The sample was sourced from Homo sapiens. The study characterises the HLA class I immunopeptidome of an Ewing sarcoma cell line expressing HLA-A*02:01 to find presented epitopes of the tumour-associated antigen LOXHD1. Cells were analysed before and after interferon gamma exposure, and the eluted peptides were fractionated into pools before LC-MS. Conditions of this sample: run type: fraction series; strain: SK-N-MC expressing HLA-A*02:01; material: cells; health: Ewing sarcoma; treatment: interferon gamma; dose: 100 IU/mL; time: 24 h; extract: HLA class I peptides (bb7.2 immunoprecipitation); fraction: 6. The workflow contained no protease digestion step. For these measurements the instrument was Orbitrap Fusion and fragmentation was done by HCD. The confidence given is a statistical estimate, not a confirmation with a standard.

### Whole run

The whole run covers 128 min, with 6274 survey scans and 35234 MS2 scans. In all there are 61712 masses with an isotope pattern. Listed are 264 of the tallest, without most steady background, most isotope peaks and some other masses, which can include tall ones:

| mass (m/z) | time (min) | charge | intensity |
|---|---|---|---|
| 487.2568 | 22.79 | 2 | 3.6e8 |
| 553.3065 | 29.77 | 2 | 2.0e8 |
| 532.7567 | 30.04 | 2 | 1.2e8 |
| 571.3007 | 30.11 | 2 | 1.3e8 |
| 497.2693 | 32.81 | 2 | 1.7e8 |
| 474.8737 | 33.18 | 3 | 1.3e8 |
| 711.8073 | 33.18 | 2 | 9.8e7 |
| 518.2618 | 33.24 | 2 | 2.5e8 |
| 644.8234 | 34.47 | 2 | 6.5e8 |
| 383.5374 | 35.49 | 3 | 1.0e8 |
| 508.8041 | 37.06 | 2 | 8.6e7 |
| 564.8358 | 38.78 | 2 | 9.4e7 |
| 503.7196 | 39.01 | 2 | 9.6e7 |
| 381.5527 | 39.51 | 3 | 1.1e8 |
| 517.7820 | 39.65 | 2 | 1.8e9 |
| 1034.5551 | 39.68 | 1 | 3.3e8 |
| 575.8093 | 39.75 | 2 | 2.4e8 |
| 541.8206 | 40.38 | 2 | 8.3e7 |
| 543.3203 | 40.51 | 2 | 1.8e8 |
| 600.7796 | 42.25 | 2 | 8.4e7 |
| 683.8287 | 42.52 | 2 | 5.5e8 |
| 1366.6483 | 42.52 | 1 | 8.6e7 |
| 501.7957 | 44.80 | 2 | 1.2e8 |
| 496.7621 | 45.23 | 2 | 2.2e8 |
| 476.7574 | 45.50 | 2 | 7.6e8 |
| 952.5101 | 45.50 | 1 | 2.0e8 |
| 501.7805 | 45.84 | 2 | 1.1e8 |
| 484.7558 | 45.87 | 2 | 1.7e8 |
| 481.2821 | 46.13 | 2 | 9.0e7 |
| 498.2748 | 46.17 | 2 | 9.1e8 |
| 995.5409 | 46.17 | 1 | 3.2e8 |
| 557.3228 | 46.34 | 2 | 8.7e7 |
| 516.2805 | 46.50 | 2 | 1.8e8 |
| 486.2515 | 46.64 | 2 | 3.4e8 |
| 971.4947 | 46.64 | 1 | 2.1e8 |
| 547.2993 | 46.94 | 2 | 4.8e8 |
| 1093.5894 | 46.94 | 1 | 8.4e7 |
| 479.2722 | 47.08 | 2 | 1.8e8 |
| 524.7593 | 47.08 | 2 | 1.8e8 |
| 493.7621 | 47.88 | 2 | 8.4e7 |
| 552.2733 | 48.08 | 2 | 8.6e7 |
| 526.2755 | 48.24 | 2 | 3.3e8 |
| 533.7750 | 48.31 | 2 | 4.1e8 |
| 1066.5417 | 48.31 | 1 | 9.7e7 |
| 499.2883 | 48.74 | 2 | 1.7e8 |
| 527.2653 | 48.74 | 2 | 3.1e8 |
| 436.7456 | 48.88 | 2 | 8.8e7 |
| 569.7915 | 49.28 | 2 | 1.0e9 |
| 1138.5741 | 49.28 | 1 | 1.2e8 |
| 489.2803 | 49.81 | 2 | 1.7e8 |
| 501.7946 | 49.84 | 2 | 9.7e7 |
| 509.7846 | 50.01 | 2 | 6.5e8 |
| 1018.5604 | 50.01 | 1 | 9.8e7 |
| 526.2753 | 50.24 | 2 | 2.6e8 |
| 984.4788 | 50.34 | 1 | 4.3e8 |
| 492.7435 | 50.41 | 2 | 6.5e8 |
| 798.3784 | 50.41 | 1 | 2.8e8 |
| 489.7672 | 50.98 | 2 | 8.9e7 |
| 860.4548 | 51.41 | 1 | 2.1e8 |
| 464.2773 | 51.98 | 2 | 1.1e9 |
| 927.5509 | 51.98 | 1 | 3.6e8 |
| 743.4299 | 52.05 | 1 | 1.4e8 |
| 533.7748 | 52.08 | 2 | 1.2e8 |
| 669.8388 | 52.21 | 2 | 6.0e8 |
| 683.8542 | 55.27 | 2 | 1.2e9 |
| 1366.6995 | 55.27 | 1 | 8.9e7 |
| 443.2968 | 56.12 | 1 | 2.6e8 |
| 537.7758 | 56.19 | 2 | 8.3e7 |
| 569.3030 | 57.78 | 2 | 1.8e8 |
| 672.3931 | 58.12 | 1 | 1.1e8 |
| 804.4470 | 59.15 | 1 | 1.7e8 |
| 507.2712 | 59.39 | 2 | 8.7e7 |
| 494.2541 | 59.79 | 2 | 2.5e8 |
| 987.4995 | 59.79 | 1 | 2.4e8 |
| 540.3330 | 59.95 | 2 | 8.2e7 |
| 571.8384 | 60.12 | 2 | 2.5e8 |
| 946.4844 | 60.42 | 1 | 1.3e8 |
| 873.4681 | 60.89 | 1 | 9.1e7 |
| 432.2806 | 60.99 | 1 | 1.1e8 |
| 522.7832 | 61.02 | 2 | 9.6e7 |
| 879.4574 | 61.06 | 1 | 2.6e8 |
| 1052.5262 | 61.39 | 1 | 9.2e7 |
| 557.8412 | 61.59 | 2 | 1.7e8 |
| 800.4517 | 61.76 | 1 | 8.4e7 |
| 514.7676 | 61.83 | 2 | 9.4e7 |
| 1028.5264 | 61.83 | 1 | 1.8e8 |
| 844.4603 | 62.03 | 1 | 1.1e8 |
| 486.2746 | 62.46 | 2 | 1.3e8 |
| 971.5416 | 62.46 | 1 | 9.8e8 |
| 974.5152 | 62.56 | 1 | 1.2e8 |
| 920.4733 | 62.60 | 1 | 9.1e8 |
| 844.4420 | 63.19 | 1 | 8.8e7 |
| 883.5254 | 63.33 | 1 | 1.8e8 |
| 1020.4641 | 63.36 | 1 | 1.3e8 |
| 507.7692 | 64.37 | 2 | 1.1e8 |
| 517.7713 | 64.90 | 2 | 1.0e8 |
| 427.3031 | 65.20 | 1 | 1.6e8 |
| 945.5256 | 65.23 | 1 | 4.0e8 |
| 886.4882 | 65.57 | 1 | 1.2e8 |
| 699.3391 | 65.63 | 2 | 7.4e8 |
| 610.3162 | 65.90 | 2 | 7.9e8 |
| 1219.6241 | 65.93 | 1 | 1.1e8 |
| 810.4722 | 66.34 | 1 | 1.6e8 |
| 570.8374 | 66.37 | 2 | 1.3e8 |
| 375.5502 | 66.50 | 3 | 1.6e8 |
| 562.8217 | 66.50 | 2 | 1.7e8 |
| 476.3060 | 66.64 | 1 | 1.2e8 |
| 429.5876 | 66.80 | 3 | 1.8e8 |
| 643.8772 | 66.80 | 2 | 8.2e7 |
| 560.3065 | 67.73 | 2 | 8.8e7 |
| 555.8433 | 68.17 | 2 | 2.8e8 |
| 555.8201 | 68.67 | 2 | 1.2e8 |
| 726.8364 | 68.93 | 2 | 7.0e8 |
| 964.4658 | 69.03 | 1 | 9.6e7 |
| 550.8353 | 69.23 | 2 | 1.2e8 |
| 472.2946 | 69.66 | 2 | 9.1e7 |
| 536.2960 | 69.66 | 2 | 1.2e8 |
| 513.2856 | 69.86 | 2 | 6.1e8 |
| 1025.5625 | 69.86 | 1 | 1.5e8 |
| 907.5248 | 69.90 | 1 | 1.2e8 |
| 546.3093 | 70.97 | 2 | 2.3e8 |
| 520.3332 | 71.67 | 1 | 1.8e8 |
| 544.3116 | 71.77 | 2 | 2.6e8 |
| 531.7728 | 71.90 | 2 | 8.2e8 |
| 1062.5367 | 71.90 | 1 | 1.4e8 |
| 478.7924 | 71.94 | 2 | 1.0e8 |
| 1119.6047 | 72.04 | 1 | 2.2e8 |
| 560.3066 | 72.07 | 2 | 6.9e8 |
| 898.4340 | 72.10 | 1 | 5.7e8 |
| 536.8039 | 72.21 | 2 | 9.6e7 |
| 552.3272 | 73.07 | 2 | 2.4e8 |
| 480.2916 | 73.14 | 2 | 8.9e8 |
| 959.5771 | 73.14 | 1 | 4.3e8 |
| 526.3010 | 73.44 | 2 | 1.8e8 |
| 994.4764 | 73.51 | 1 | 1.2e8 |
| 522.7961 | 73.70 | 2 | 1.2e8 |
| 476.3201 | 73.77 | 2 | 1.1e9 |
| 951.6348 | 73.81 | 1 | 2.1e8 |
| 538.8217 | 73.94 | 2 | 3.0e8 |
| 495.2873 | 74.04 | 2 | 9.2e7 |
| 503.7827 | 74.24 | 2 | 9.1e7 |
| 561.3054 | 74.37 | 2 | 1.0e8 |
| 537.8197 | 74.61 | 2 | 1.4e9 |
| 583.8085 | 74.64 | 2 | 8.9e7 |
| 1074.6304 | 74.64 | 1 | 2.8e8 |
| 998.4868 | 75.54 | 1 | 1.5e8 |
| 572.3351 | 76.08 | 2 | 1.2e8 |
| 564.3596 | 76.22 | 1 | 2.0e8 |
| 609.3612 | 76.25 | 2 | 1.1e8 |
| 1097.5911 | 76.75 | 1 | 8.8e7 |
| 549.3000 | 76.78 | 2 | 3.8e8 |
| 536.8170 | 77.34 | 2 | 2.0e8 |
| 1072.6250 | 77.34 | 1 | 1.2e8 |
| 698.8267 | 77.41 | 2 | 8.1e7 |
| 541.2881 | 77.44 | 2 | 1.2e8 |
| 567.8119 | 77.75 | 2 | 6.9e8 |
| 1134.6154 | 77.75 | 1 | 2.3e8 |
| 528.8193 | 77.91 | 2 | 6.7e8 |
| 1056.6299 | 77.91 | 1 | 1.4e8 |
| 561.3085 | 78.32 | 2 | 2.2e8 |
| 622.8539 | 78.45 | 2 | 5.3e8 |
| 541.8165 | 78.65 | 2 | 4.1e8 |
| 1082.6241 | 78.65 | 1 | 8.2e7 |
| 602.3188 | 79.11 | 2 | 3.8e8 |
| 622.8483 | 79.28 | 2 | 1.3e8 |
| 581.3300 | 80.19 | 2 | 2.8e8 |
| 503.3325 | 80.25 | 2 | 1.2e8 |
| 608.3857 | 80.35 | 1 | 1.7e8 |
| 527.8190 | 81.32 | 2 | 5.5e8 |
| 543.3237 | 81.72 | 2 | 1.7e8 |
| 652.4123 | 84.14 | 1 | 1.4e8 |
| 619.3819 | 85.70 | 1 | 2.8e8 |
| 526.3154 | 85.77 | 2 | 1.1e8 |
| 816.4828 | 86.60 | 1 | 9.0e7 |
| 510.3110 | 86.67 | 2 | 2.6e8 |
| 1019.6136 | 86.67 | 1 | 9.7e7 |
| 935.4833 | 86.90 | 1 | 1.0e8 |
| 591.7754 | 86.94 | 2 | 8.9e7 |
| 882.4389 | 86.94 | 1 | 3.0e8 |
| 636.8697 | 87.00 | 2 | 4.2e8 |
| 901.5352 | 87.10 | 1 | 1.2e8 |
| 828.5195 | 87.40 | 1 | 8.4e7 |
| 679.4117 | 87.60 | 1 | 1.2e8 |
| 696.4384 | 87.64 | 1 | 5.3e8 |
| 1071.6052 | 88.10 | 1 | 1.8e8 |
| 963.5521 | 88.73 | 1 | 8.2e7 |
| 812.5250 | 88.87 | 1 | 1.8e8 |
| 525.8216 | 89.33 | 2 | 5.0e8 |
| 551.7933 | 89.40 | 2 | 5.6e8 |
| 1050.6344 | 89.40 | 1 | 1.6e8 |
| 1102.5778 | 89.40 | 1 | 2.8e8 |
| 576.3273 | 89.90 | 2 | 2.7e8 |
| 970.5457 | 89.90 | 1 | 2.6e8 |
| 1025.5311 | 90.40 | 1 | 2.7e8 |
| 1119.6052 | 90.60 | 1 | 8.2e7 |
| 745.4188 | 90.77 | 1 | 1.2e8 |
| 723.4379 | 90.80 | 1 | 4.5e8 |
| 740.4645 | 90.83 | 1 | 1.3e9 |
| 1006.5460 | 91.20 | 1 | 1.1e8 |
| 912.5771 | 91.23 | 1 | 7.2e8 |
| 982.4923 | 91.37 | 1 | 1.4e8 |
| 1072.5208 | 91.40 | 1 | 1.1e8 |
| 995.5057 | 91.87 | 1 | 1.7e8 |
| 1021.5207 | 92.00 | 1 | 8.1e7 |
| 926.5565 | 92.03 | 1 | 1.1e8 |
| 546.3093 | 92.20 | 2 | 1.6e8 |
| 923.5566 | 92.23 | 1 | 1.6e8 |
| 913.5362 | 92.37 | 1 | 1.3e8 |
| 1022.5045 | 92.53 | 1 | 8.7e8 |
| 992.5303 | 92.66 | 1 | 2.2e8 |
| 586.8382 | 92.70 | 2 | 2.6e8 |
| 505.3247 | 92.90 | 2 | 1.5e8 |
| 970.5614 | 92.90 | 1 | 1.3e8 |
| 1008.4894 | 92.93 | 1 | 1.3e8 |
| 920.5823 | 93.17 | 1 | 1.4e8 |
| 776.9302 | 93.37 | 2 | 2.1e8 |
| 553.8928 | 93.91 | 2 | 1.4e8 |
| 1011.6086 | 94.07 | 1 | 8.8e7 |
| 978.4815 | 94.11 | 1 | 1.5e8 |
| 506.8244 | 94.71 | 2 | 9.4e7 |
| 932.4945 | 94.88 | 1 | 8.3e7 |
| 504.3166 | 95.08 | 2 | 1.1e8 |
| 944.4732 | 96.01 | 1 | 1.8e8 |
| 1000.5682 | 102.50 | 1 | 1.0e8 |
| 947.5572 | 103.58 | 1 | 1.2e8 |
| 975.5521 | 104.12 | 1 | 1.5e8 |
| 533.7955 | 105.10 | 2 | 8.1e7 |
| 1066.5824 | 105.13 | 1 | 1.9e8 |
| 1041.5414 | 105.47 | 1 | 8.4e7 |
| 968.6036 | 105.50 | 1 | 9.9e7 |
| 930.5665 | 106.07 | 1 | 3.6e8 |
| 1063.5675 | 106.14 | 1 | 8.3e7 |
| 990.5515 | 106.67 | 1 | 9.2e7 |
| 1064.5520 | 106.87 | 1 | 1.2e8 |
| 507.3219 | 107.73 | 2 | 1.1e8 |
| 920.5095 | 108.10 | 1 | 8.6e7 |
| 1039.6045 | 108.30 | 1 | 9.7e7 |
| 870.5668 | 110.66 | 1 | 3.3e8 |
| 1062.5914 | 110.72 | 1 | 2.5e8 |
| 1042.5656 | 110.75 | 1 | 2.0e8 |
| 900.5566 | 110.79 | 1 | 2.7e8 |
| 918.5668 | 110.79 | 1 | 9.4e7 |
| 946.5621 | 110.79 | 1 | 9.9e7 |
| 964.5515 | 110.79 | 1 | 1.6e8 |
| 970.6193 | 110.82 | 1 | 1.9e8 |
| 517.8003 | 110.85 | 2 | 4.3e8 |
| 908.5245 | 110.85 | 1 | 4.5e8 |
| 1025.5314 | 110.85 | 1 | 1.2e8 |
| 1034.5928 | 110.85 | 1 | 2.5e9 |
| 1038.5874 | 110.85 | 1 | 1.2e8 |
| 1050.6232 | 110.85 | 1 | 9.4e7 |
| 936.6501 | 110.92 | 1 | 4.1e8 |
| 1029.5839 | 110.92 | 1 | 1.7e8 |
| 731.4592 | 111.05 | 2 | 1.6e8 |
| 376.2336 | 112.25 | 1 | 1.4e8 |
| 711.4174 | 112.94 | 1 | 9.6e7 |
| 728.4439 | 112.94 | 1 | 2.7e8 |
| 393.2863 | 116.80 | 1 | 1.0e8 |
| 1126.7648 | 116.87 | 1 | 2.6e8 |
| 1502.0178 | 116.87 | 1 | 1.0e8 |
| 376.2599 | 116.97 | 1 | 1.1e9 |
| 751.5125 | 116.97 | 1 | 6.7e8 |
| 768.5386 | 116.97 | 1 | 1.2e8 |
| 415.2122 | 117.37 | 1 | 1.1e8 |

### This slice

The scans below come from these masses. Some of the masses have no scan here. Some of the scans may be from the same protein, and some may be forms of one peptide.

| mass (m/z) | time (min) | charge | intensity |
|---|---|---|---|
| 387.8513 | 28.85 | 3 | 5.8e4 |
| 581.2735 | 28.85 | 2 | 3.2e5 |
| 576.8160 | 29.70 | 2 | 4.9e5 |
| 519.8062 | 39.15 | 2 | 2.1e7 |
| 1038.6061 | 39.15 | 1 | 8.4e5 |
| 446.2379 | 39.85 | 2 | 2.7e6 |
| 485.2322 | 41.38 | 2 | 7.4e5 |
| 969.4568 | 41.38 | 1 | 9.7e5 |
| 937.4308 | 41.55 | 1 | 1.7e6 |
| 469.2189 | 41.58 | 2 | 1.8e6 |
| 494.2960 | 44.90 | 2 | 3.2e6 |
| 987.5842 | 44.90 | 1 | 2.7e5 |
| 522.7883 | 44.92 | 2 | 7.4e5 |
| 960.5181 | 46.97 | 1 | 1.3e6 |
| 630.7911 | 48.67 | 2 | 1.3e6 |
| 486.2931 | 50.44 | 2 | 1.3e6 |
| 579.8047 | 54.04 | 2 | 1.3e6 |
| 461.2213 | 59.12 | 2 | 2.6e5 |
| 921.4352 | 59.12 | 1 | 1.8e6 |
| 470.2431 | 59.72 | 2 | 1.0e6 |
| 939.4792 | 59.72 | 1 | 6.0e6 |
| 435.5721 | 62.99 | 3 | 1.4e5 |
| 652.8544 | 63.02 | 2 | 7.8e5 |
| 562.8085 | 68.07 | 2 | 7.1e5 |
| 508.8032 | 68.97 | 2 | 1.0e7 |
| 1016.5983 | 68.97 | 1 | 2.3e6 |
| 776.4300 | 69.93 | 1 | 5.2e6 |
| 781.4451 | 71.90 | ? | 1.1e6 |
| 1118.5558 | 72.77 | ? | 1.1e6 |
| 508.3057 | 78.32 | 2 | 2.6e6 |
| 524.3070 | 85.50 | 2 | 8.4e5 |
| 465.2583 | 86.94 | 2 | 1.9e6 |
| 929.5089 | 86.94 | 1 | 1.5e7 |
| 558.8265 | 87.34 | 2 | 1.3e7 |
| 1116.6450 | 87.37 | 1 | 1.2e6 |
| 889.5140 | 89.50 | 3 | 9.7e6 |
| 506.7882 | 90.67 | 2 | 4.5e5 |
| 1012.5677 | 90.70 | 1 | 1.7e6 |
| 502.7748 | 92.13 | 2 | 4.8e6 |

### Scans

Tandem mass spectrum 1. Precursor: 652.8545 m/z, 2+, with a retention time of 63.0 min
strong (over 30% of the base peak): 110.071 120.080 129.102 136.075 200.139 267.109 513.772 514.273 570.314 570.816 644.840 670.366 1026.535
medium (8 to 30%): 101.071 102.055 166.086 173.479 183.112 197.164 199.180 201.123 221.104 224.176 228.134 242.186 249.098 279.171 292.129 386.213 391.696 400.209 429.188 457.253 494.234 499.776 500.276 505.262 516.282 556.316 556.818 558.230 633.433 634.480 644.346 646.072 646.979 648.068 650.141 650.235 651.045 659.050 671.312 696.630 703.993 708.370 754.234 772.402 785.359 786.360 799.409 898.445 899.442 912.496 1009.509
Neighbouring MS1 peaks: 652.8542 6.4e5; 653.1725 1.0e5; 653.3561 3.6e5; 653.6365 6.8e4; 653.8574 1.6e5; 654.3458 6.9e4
Ions assigned:
b8^2 M+1 514.273
b9^2 M+1 570.816
b8^2 513.772
Imm-H 110.071
b9^2 570.314
Imm-F 120.080
b8 1026.535
Imm-Y 136.075
b5 670.366
b6 799.409
y1 166.086
precursor-NH3^2 644.346
b6^2 400.209
b8-NH3^2 505.262
b7 912.496
y2 279.171
int YQHE 558.230
Imm-E 102.055
int YQH 429.188
y6 772.402
b2 242.186
Imm-Q 101.071
b6-NH3^2 391.696
b2-H2O 224.176
b4-NH3 516.282
b8-NH3 1009.509
int HEIN 494.234
Putative peptide: KLYQHEINLF - 99%

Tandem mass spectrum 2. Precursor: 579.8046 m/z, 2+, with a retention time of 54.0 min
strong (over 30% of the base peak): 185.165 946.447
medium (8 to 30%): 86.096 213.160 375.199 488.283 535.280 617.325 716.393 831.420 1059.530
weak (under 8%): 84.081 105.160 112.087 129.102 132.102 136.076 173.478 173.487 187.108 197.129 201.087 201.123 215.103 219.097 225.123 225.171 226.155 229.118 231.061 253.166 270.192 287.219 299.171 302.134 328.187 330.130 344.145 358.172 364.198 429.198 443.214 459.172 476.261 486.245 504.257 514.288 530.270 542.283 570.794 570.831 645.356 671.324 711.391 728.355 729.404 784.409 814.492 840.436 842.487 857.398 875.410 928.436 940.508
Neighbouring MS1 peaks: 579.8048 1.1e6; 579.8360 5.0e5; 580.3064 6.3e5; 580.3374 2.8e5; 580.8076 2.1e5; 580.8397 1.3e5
Ions assigned:
y8 946.447
a2 185.165
y5 617.325
y7 831.420
Imm-L/I 86.096
y6 716.393
b2 213.160
y4 488.283
y9 1059.530
y3 375.199
b9^2 535.280
b8 940.508
int LDD 344.145
b4 443.214
b3 328.187
b5 542.283
int DDV 330.130
y2-H2O 201.087
int LD 229.118
y2 219.097
b6 671.324
y8-H2O 928.436
a5 514.288
precursor-H2O^2 570.794
y3-NH3 358.172
int DDVE 459.172
int LR 270.192
b7 784.409
int DV-CO 187.108
int DD 231.061
Imm-R-NH3 112.087
int LD-CO 201.123
y9^2 530.270
int DV 215.103
Putative peptide: VLDDVELREA - 99%

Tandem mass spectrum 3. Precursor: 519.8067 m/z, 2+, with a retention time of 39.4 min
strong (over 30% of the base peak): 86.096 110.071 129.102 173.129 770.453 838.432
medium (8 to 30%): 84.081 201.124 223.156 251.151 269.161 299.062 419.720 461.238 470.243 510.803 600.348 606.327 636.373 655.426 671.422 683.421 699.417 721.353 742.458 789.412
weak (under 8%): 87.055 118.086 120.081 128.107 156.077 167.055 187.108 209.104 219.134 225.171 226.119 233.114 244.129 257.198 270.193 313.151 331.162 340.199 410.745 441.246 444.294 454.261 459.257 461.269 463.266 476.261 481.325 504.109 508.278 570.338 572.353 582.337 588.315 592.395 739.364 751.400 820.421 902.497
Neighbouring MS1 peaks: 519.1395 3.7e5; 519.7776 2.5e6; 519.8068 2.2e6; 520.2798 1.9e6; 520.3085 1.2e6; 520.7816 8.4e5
Ions assigned:
Imm-H 110.071
b7 770.453
Imm-L/I 86.096
a7 742.458
y2 269.161
precursor-H2O^2 510.803
b6 699.417
y2-H2O 251.151
a6 671.422
b5 600.348
b8^2 454.261
b2 270.193
a5 572.353
int TQT-H2O 313.151
b5-H2O 582.337
y3 340.199
int TQT 331.162
Putative peptide: RLTQTVAHL - 99%
Probable co-eluting peptide: SLSDKKFDV/2 at m/z 519.78, with y1 118.086, b2 201.124, y2 233.114, y4 508.278, y5 636.373, y6 751.400, y7 838.432

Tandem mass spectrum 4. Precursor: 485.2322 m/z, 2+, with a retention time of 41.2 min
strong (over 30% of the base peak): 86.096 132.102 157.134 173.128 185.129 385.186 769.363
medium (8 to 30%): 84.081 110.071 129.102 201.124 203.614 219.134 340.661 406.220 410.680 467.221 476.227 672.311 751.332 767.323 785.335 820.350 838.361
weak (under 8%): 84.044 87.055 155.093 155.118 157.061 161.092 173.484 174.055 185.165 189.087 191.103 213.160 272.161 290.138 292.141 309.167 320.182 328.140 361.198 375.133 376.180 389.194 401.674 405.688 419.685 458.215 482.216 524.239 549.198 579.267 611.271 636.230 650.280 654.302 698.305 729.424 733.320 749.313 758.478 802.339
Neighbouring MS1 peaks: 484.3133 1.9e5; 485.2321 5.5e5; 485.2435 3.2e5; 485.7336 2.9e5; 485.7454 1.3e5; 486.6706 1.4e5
Ions assigned:
Imm-L/I 86.096
a2 157.134
b2 185.129
y1 132.102
y8 785.335
y2-H2O 201.124
b9 838.361
y2 219.134
precursor-H2O^2 476.227
b9-H2O 820.350
y4 467.221
y8-H2O 767.323
b8 751.332
b3 272.161
b8-H2O 733.320
y3 320.182
y7 698.305
b7 650.280
int TS 189.087
y5 524.239
int TS-CO 161.092
y6 611.271
Putative peptide: ALSSSGM[+15.9949]TSI - 99%

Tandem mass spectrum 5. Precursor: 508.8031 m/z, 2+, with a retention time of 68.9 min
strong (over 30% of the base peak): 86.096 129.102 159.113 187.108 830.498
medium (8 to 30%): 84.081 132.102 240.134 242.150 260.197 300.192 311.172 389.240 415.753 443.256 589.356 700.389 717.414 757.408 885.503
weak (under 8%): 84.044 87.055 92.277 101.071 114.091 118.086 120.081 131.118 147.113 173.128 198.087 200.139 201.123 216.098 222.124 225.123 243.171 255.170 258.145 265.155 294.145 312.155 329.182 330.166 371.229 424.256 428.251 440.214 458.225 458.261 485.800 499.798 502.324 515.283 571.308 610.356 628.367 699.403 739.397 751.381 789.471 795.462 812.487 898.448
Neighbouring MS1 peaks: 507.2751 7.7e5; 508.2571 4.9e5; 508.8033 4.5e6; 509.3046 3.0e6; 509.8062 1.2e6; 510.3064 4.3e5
Ions assigned:
a2 159.113
y7 830.498
Imm-L/I 86.096
b2 187.108
y5 589.356
y6 717.414
int EK-H2O 240.134
y2 260.197
y7^2 415.753
int LQ 242.150
b8^2 443.256
b8 885.503
Imm-K-NH3 84.081
int LQS-H2O 311.172
y3 389.240
y6-NH3 700.389
b3 300.192
y1 132.102
b7 757.408
y6-H2O 699.403
int LQS 329.182
int SI-CO 173.128
y1-H2O 114.091
y3-H2O 371.229
int EK 258.145
b4 428.251
precursor-H2O^2 499.798
int SI 201.123
y4 502.324
int QS-H2O 198.087
Imm-E-H2O 84.044
Imm-Q 101.071
b6 628.367
int QS 216.098
int SIE 330.166
int SIE-H2O 312.155
int QSIE 458.225
y2-NH3 243.171
b5 515.283
b7-H2O 739.397
y7-H2O 812.487
int SIEK 458.261
b6-H2O 610.356
Putative peptide: SVLQSIEKI - 99%

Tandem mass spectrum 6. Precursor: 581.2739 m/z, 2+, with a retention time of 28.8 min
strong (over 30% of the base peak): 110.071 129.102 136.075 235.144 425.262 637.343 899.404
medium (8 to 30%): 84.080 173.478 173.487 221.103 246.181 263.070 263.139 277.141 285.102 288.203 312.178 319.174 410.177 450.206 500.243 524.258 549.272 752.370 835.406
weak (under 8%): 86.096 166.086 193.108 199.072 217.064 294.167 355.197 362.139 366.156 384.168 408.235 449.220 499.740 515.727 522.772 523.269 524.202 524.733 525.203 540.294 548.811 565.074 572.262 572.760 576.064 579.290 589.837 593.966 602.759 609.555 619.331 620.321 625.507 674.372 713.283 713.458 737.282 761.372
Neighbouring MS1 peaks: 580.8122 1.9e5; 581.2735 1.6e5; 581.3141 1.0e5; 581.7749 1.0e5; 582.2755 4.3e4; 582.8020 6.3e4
Ions assigned:
y3 425.262
y5 637.343
Imm-Y 136.075
a2 235.144
y7 899.404
Imm-H 110.071
y6 752.370
b2 263.139
y7-CH4SO 835.406
y7^2 450.206
precursor-CH4SO^2 549.272
b3 410.177
y5^2 319.174
int M[+15.9949]D 263.070
y8^2 M+1 500.243
y2 288.203
int HR 294.167
precursor-NH3^2 572.760
y8^2 499.740
int VM[+15.9949]D 362.139
b8^2 515.727
precursor-H2O^2 572.262
b4 525.203
y5-H2O 619.331
Imm-L/I 86.096
y5-NH3 620.321
y3-NH3 408.235
b6 737.282
y4 540.294
Putative peptide: YVM[+15.9949]DPDHRL - 99%

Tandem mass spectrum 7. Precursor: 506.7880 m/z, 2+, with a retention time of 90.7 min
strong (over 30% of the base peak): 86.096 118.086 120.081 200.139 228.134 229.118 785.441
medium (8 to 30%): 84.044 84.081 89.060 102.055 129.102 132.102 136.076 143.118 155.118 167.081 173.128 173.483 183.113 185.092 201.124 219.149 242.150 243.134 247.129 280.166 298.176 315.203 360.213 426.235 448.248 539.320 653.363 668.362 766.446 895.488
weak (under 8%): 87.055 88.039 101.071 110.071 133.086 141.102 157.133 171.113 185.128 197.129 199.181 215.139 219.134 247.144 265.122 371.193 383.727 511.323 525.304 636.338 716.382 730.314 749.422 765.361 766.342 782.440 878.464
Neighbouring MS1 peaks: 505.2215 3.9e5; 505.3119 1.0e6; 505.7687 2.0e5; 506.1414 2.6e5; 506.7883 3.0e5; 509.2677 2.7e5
Ions assigned:
Imm-L/I 86.096
a2 200.139
y7 785.441
y1 118.086
b2 228.134
y2-H2O 229.118
int PSLQ 426.235
b7 766.446
int SL-H2O 183.113
b6 653.363
Imm-E 102.055
int PSLQIE 668.362
b8 895.488
Imm-E-H2O 84.044
int IE 243.134
int LPS-H2O 280.166
int PSLQI 539.320
y2 247.129
int PS 185.092
y3 360.213
int LQ 242.150
int PS-H2O 167.081
int SL-CO 173.128
int SL 201.124
int LPS 298.176
Imm-Q 101.071
b7-NH3 749.422
int QIE 371.193
b8-NH3 878.464
int IE-CO 215.139
b6-NH3 636.338
a1 87.055
b5 525.304
Putative peptide: NLPSLQIEV - 99%

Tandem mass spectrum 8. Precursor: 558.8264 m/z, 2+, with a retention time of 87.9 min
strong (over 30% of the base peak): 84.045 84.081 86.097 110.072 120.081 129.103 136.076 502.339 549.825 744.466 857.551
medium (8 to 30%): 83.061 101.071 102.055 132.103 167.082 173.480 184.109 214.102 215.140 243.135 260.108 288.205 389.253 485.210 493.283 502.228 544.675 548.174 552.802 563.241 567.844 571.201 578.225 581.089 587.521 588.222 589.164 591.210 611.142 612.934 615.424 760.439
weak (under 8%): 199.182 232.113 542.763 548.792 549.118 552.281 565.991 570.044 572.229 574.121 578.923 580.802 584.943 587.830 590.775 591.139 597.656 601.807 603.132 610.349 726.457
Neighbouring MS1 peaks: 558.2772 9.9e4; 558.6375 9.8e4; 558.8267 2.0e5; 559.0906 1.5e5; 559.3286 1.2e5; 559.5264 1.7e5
Ions assigned:
Imm-L/I 86.097
precursor-H2O^2 549.825
Imm-E-H2O 84.045
y7 857.551
y4 502.339
y6 744.466
y5 615.424
y3 389.253
Imm-E 102.055
b8^2 493.283
b2 260.108
a1 101.071
y1 132.103
b4-NH3 485.210
y2 288.205
a2 232.113
y6-H2O 726.457
Putative peptide: QMLELITRL - 99%

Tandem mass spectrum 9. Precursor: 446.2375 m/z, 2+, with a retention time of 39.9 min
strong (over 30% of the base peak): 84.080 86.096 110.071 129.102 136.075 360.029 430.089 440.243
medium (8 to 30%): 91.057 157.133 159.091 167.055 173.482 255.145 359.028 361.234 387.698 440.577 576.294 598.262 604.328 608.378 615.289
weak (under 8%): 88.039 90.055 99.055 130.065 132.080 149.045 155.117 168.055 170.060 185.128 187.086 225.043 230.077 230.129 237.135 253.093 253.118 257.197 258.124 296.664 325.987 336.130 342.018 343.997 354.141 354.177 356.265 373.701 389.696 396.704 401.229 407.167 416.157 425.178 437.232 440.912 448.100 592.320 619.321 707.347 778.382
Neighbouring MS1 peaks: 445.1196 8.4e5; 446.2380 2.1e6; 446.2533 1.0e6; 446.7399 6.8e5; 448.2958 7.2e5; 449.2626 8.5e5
Ions assigned:
Imm-L/I 86.096
Imm-H 110.071
y2 255.145
a2 157.133
b7^2 387.698
y7^2 389.696
y6^2 354.177
y6 707.347
b2 185.128
int DHT-H2O 336.130
precursor-H2O^2 437.232
y5 592.320
int ADHT 425.178
Imm-D 88.039
int DHT 354.141
y2-H2O 237.135
y7 778.382
b6-H2O 619.321
y5^2 296.664
Putative peptide: LADHTVHV - 85%

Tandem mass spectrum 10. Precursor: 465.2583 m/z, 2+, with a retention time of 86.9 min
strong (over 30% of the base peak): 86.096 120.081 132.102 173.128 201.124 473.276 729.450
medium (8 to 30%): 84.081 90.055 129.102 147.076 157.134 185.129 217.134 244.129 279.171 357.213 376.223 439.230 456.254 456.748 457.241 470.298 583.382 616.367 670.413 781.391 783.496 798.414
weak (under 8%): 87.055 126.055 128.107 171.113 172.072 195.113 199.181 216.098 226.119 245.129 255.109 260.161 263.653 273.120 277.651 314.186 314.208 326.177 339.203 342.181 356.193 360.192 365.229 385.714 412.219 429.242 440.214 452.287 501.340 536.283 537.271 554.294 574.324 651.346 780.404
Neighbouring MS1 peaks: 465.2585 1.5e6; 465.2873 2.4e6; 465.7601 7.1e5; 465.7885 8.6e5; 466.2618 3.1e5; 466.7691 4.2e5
Ions assigned:
Imm-L/I 86.096
y4 473.276
y1 132.102
Imm-F 120.081
b5 457.241
a2 157.134
b8 798.414
b5-H2O 439.230
b2 185.129
y3 376.223
y2 279.171
int PF-CO 217.134
b8-NH3 781.391
precursor-H2O^2 456.254
precursor-NH3^2 456.748
int PF 245.129
Imm-N 87.055
b7 651.346
int PPF 342.181
int GNT 273.120
b5-NH3 440.214
b8-H2O 780.404
b6-H2O 536.283
int GNT-H2O 255.109
b6 554.294
b6-NH3 537.271
int LG 171.113
int PP 195.113
y5 574.324
b4 356.193
int NT 216.098
a5 429.242
int GN 172.072
Putative peptide: ALGNTPPFL - 99%

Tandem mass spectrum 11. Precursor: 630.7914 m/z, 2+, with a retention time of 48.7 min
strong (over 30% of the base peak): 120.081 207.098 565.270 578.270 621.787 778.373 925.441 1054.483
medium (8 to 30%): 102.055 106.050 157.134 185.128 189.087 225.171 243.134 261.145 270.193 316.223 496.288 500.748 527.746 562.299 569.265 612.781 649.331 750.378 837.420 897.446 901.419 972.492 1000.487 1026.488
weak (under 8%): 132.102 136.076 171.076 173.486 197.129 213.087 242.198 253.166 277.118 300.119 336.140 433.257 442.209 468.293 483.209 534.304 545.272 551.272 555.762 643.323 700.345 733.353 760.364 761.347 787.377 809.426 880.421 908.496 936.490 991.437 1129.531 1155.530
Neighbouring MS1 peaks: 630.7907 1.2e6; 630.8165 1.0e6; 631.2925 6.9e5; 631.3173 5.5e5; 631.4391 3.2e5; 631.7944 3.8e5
Ions assigned:
b8 1054.483
b6 778.373
b9^2 578.270
precursor-H2O^2 621.787
b7 925.441
y2 207.098
Imm-F 120.081
a6 750.378
a8 1026.488
Imm-E 102.055
a7 897.446
b4 562.299
b8^2 527.746
y2-H2O 189.087
b2 270.193
b9-H2O^2 569.265
b5 649.331
y1 106.050
int EF 277.118
b9 1155.530
b2-NH3 253.166
b6-NH3 761.347
a4 534.304
y3 336.140
y4 483.209
b6-H2O 760.364
b3 433.257
a2 242.198
b4-NH3 545.272
Imm-Y 136.076
Putative peptide: RLYESEFETS - 99%
Probable co-eluting peptide: RLPEM[+15.9949]GSNVEL/2 at m/z 630.82, with y1 132.102, y2 261.145, b4 496.288, b5 643.323, b6 700.345, b7 787.377, b8 901.419, y9 991.437, b9 1000.487, b10 1129.531

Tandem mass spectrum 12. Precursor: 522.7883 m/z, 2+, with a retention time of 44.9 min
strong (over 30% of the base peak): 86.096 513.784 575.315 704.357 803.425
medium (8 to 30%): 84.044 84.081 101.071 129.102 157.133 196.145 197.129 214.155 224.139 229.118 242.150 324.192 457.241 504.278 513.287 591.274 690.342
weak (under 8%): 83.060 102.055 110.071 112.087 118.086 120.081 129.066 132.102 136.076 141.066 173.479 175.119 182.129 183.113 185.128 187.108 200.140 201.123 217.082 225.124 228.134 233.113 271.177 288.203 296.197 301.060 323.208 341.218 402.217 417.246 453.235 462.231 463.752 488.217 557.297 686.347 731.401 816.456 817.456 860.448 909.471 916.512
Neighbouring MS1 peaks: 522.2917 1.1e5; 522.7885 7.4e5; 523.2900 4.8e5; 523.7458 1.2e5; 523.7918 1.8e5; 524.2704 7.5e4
Ions assigned:
precursor-H2O^2 513.784
y7 803.425
y6 704.357
y5 575.315
Imm-L/I 86.096
a2 214.155
y4 504.278
Imm-E-H2O 84.044
b2 242.150
b2-H2O 224.139
a1 101.071
b3-NH3 324.192
int VE 229.118
b8^2 457.241
y6-H2O 686.347
y1 132.102
Imm-E 102.055
b4-NH3 453.235
y2 288.203
y2-NH3 271.177
b2-NH3 225.124
y8 916.512
int VE-CO 201.123
y3 417.246
y7^2 402.217
int SE 217.082
b3-H2O 323.208
b3 341.218
Imm-R-NH3 112.087
Putative peptide: QLVEASERL - 99%

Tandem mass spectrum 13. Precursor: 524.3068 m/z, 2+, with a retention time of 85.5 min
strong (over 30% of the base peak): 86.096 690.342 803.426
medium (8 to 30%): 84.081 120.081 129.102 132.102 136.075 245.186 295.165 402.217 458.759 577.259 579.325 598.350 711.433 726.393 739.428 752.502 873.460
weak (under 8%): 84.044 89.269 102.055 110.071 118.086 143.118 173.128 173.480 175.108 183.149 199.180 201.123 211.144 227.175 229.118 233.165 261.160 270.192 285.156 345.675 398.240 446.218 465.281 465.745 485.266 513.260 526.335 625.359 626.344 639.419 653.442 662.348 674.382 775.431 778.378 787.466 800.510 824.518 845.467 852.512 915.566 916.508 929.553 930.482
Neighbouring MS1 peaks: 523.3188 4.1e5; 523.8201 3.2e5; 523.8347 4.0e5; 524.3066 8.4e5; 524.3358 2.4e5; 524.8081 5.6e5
Ions assigned:
Imm-L/I 86.096
b7 803.426
b6 690.342
b8^2 458.759
b7^2 402.217
y2 245.186
y1 132.102
b5 577.259
b7-CH4SO 739.428
b6-CH4SO 626.344
b8 916.508
a6 662.348
a7 775.431
b5-CH4SO 513.260
y2-H2O 227.175
b6^2 345.675
b4 446.218
b8-CH4SO 852.512
Putative peptide: RM[+15.9949]AAMILLI - 85%
Probable co-eluting peptide: RLPPDFFGV/2 at m/z 524.29, with y1 118.086, y2 175.108, b2 270.192, b5 579.325, b6 726.393, y7 778.378, b7 873.460, b8 930.482

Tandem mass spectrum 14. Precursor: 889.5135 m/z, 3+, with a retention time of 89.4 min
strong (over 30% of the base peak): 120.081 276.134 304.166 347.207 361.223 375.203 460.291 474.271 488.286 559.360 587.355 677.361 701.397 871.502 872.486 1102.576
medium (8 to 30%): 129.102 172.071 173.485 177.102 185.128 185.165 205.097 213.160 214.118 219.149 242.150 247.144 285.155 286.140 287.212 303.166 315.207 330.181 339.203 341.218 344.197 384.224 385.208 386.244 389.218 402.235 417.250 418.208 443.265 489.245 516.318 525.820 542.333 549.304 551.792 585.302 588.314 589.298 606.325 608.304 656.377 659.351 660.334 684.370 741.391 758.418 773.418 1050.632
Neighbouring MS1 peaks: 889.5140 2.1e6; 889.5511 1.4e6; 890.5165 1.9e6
Ions assigned: none made
Putative peptide: unidentified

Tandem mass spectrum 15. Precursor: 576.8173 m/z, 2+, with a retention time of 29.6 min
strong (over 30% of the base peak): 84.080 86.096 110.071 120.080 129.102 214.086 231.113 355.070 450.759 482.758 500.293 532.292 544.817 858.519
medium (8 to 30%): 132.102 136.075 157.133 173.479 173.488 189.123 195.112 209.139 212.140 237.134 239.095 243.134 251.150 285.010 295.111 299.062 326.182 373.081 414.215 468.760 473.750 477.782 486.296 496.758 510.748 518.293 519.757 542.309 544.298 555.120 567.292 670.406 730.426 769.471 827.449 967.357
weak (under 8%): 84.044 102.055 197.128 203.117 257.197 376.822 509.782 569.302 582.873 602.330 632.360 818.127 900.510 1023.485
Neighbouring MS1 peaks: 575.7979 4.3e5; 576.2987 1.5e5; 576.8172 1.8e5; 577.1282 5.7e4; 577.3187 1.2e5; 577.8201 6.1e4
Ions assigned:
b7^2 482.758
precursor-CH4SO^2 544.817
Imm-F 120.080
b8^2 532.292
Imm-K-NH3 84.080
Imm-L/I 86.096
Imm-H 110.071
b2-CH4SO 231.113
y7 858.519
b2 295.111
y3 326.182
int YIH 414.215
int KYIH 542.309
y6 730.426
b6 827.449
int M[+15.9949]KKY 567.292
y2 189.123
b7-H2O^2 473.750
Imm-Y 136.075
b7-CH4SO 900.510
y5 602.330
Putative peptide: FM[+15.9949]KKYIHVA - 90%

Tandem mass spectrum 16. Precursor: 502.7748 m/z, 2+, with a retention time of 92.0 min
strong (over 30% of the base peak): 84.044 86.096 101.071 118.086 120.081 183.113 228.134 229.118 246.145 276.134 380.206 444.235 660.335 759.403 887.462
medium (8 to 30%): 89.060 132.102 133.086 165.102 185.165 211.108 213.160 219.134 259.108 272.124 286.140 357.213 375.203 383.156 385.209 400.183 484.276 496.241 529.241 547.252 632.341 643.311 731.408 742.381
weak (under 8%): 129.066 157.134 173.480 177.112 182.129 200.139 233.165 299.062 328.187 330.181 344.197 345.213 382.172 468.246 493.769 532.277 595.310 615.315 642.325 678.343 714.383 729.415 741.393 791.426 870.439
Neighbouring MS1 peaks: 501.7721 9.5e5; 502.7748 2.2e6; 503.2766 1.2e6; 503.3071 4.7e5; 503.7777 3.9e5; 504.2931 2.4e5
Ions assigned:
y2-H2O 228.134
b7 759.403
b6 660.335
Imm-L/I 86.096
y2 246.145
Imm-F 120.081
Imm-Q 101.071
y2-NH3 229.118
Imm-Q-NH3 84.044
b2 276.134
y1 118.086
b8 887.462
b5 547.252
int VGD 272.124
int VGDL 385.209
b3 375.203
int LV-CO 185.165
int GDL 286.140
a6 632.341
b2-NH3 259.108
int LV 213.160
b5-H2O 529.241
b7-NH3 742.381
a7 731.408
int QVGD 400.183
b6-NH3 643.311
y3 345.213
b7-H2O 741.393
b6-H2O 642.325
precursor-H2O^2 493.769
y7 729.415
b8-NH3 870.439
y3-NH3 328.187
Putative peptide: FQVGDLVQV - 99%

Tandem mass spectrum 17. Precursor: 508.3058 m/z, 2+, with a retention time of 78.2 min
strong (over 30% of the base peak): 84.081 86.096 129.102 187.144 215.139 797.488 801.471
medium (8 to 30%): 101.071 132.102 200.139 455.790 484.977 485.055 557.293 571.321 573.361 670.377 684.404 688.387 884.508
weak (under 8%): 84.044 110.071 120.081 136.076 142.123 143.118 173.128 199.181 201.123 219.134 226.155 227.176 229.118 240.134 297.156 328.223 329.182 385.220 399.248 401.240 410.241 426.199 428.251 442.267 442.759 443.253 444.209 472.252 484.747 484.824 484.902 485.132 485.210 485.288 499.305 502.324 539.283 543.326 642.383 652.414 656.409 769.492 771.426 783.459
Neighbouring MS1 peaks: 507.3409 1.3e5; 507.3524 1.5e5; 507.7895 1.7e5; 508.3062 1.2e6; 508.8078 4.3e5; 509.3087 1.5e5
Ions assigned:
a2 187.144
Imm-L/I 86.096
y7 801.471
b2 215.139
Imm-K-NH3 84.081
y6 688.387
y1 132.102
y6-H2O 670.377
b8 884.508
y5 573.361
int AK 200.139
b3 328.223
precursor-H2O^2 499.305
int DAKE 444.209
b7 771.426
int LD 229.118
Imm-E-H2O 84.044
y4 502.324
int LD-CO 201.123
int LDAK 428.251
y7^2 401.240
b6 642.383
int AKE 329.182
y7-H2O 783.459
b4 443.253
b8^2 442.759
int AKEL 442.267
y2-H2O 227.176
Putative peptide: TLLDAKELL - 99%

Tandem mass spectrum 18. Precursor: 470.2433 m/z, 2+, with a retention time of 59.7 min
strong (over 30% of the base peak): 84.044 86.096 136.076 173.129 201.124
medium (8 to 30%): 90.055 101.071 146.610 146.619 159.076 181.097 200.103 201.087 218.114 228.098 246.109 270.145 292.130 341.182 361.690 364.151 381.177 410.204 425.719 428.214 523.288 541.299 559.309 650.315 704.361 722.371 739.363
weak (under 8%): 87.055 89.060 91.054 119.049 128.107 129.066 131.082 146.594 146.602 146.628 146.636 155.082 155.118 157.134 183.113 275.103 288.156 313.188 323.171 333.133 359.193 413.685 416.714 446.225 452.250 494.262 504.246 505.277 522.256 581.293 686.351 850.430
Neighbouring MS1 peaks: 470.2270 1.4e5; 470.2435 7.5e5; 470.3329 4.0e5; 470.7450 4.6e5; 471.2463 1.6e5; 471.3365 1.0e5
Ions assigned:
a2 173.129
Imm-Y 136.076
Imm-L/I 86.096
b2 201.124
Imm-Q-NH3 84.044
Imm-Q 101.071
y2-NH3 201.087
int YQ 292.130
y2-H2O 200.103
y1 90.055
b6-H2O 541.299
y2 218.114
y3 381.177
b4-H2O 341.182
y7 739.363
int SAS-H2O 228.098
y3-NH3 364.151
b6 559.309
b3-H2O 270.145
b5-H2O 428.214
b7-H2O 704.361
b7 722.371
int SA 159.076
int SAS 246.109
b3 288.156
b4 359.193
b5 446.225
b8 850.430
int SA-CO 131.082
y5 581.293
b2-H2O 183.113
y4 494.262
Putative peptide: SLSASIYQA - 99%

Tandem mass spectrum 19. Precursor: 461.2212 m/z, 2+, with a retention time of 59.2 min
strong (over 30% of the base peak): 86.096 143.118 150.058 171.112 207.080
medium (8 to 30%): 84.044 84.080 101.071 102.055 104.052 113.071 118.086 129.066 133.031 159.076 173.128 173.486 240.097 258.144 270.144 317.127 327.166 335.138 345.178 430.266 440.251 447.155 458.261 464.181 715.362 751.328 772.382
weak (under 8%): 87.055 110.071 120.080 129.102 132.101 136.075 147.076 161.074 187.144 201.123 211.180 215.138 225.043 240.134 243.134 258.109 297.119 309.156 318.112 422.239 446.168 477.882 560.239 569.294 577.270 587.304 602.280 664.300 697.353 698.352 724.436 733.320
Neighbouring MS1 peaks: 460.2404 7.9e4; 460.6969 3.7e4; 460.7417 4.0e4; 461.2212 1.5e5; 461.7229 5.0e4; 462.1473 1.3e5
Ions assigned:
a2 143.118
Imm-L/I 86.096
y1 150.058
b2 171.112
y2 207.080
y4 464.181
Imm-E-H2O 84.044
y7 751.328
b5-H2O 440.251
Imm-M 104.052
y3 335.138
b4-H2O 327.166
int IS-CO 173.128
y3-H2O 317.127
b5 458.261
b8 772.382
a5 430.266
int EQ-H2O 240.097
Imm-E 102.055
y4-NH3 447.155
Imm-Q 101.071
b4 345.178
b7 715.362
b3 258.144
int IS 201.123
y4-H2O 446.168
b3-H2O 240.134
y7-H2O 733.320
int IE 243.134
int IE-CO 215.138
y3-NH3 318.112
int EQ 258.109
y5-NH3 560.239
y5 577.270
b6 587.304
b6-H2O 569.294
y6 664.300
b7-H2O 697.353
Putative peptide: GISSIEQGM - 99%

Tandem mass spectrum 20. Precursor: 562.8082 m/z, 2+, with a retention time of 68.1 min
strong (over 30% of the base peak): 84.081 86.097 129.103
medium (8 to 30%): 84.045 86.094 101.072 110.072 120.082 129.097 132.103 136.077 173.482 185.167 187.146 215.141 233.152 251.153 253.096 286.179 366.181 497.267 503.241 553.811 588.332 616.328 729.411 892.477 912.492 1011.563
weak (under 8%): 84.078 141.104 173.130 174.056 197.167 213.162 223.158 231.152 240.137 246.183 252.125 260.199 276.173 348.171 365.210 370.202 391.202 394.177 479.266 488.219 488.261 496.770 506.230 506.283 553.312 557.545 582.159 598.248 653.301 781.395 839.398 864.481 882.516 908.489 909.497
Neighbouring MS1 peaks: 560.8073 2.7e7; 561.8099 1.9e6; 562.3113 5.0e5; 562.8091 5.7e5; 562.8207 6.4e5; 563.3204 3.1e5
Ions assigned:
Imm-L/I 86.097
Imm-Y 136.077
b6 729.411
y2 233.152
b8^2 497.267
b7 892.477
b5 616.328
Imm-H 110.072
y1 132.103
b4 503.241
precursor-H2O^2 553.811
int IHD 366.181
b2 251.153
y2-H2O 215.141
int HD 253.096
a5 588.332
a2 223.158
b3-H2O 370.202
int IHDI 479.266
b8-H2O^2 488.261
b4^2 252.125
b6^2 365.210
a7 864.481
Putative peptide: HIHDILYTI - 99%

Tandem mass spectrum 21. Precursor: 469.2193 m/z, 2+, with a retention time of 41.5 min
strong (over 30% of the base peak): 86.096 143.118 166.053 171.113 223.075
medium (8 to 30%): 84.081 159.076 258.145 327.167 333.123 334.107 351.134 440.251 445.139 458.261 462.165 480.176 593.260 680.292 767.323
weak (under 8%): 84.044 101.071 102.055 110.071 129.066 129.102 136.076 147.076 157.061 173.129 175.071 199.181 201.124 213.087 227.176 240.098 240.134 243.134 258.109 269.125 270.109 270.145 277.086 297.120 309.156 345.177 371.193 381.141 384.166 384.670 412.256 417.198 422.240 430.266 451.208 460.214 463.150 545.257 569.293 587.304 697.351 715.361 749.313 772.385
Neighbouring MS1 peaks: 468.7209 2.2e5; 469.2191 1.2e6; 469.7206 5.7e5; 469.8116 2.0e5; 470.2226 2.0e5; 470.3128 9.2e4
Compared with scan 19, this peptide measures about 16.00 Da heavier. The peaks in common include scan 19's b2, b3, b4, b5, b6, b7 and b8. Shifted by that mass: scan 19's y1 to 166.053, y2 to 223.075, y3 to 351.134, y4 to 480.176, y5 to 593.260.
Ions assigned:
a2 143.118
Imm-L/I 86.096
y1 166.053
y2 223.075
b2 171.113
y4 480.176
y7 767.323
y3 351.134
y2-CH4SO 159.076
y4-H2O 462.165
b5-H2O 440.251
b4-H2O 327.167
y3-NH3 334.107
y3-H2O 333.123
b5 458.261
b3 258.145
y5 593.260
y6 680.292
Imm-E 102.055
int EQ-H2O 240.098
b7 715.361
Imm-E-H2O 84.044
b6 587.304
int IS-CO 173.129
b6-H2O 569.293
b4 345.177
a5 430.266
precursor-H2O^2 460.214
int SS-CO 147.076
int SSIE 417.198
b8 772.385
int IE 243.134
int EQ 258.109
Imm-Q 101.071
b3-H2O 240.134
y4-NH3 463.150
int IS 201.124
y7-H2O 749.313
int SS 175.071
int SS-H2O 157.061
int IEQ 371.193
b7-H2O 697.351
Putative peptide: GISSIEQGM[+15.9949] - 99%

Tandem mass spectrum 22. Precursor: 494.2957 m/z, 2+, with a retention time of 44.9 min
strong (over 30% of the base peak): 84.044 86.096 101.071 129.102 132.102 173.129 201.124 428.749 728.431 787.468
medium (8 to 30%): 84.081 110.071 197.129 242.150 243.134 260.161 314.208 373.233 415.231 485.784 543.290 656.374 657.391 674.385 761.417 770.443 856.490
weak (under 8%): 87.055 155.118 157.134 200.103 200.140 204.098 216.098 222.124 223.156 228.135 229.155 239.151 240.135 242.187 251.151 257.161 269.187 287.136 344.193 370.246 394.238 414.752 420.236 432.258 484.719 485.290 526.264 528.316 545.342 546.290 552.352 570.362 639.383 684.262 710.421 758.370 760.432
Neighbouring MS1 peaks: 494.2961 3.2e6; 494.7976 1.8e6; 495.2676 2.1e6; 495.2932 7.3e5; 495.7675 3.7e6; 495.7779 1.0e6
Ions assigned:
a2 173.129
Imm-L/I 86.096
b2 201.124
b8^2 428.749
y7 787.468
b7 728.431
y1 132.102
Imm-Q-NH3 84.044
Imm-Q 101.071
Imm-K-NH3 84.081
b8 856.490
y6 674.385
y2-NH3 243.134
y2-H2O 242.150
y6-H2O 656.374
precursor-NH3^2 485.784
y2 260.161
y7-NH3 770.443
b6 657.391
b3 314.208
int KQSA 415.231
int IK 242.187
b5 570.362
b7-H2O 710.421
precursor-H2O^2 485.290
int QSA 287.136
int QS 216.098
y7^2 394.238
int IKQ 370.246
b5-H2O 552.352
int AQ 200.103
b8-NH3^2 420.236
b6-H2O 639.383
int KQ 257.161
y5 546.290
int KQS 344.193
Putative peptide: SLIKQSAQL - 99%

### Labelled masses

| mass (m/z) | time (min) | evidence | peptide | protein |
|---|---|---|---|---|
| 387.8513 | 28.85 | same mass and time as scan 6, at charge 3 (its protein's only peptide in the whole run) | YVM[+15.9949]DPDHRL | AP3B2 (rests on one peptide) |
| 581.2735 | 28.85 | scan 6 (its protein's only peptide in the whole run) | YVM[+15.9949]DPDHRL | AP3B2 (rests on one peptide) |
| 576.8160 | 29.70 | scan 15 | FM[+15.9949]KKYIHVA | MCM3 |
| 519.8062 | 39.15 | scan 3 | RLTQTVAHL | ISG15 |
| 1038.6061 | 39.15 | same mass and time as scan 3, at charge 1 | RLTQTVAHL | ISG15 |
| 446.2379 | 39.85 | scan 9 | LADHTVHV | ARHGAP11A (or a close relative) |
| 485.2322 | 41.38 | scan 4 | ALSSSGM[+15.9949]TSI | YTHDF3 |
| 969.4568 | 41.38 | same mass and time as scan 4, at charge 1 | ALSSSGM[+15.9949]TSI | YTHDF3 |
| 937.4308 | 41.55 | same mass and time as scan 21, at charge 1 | GISSIEQGM[+15.9949] | YTHDF3 |
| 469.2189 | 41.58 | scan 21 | GISSIEQGM[+15.9949] | YTHDF3 |
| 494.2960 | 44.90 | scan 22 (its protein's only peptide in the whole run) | SLIKQSAQL | SYAP1 (rests on one peptide) |
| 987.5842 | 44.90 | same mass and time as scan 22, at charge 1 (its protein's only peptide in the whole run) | SLIKQSAQL | SYAP1 (rests on one peptide) |
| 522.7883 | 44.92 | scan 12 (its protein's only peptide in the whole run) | QLVEASERL | CDC42BPB (rests on one peptide) |
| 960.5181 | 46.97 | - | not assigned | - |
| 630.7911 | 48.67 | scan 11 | RLYESEFETS | DMXL2 |
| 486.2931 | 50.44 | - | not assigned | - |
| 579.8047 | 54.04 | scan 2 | VLDDVELREA | MCM3 |
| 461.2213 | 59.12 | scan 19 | GISSIEQGM | YTHDF3 |
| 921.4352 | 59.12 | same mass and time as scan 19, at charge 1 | GISSIEQGM | YTHDF3 |
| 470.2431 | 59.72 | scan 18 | SLSASIYQA | DMXL2 |
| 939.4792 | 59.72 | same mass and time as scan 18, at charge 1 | SLSASIYQA | DMXL2 |
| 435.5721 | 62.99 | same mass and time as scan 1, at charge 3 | KLYQHEINLF | CEBPZ |
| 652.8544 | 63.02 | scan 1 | KLYQHEINLF | CEBPZ |
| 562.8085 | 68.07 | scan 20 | HIHDILYTI | DMXL2 |
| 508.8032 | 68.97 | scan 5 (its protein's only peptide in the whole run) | SVLQSIEKI | LRIF1 (rests on one peptide) |
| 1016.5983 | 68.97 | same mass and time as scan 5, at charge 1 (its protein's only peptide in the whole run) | SVLQSIEKI | LRIF1 (rests on one peptide) |
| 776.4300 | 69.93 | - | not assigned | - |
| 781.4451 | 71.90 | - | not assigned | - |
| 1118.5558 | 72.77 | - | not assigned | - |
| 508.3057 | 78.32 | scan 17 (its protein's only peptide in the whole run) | TLLDAKELL | MTBP (rests on one peptide) |
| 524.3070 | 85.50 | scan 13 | RM[+15.9949]AAMILLI | CEBPZ |
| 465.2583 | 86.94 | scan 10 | ALGNTPPFL | YTHDF3 |
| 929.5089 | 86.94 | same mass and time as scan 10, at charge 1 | ALGNTPPFL | YTHDF3 |
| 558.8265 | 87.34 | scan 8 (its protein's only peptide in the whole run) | QMLELITRL | DICER1 (rests on one peptide) |
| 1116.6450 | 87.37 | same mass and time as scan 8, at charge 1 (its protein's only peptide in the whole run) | QMLELITRL | DICER1 (rests on one peptide) |
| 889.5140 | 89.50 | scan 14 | not assigned | - |
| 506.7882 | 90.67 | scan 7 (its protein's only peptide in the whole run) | NLPSLQIEV | NCBP3 (rests on one peptide) |
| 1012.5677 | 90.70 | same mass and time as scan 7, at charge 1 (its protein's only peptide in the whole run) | NLPSLQIEV | NCBP3 (rests on one peptide) |
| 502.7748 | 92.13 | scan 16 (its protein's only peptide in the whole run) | FQVGDLVQV | MIB1 (rests on one peptide) |

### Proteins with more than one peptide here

- Scans 1 and 13: 2 peptides of CCAAT/enhancer-binding protein zeta (CEBPZ, Q03701). These scans cover residues 211-220 and 247-255 of its 1054 residues.
- Scans 2 and 15: 2 peptides of DNA replication licensing factor MCM3 (MCM3, P25205). These scans cover residues 6-15 and 567-575 of its 808 residues.
- Scans 4, 10, 19 and 21: 3 peptides of YTH domain-containing family protein 3 (YTHDF3, Q7Z739). These scans cover residues 111-119, 183-191 and 211-220 of its 585 residues.
- Scans 11, 18 and 20: 3 peptides of DmX-like protein 2 (DMXL2, Q8TDJ6). These scans cover residues 1756-1765, 2229-2237 and 2262-2270 of its 3036 residues.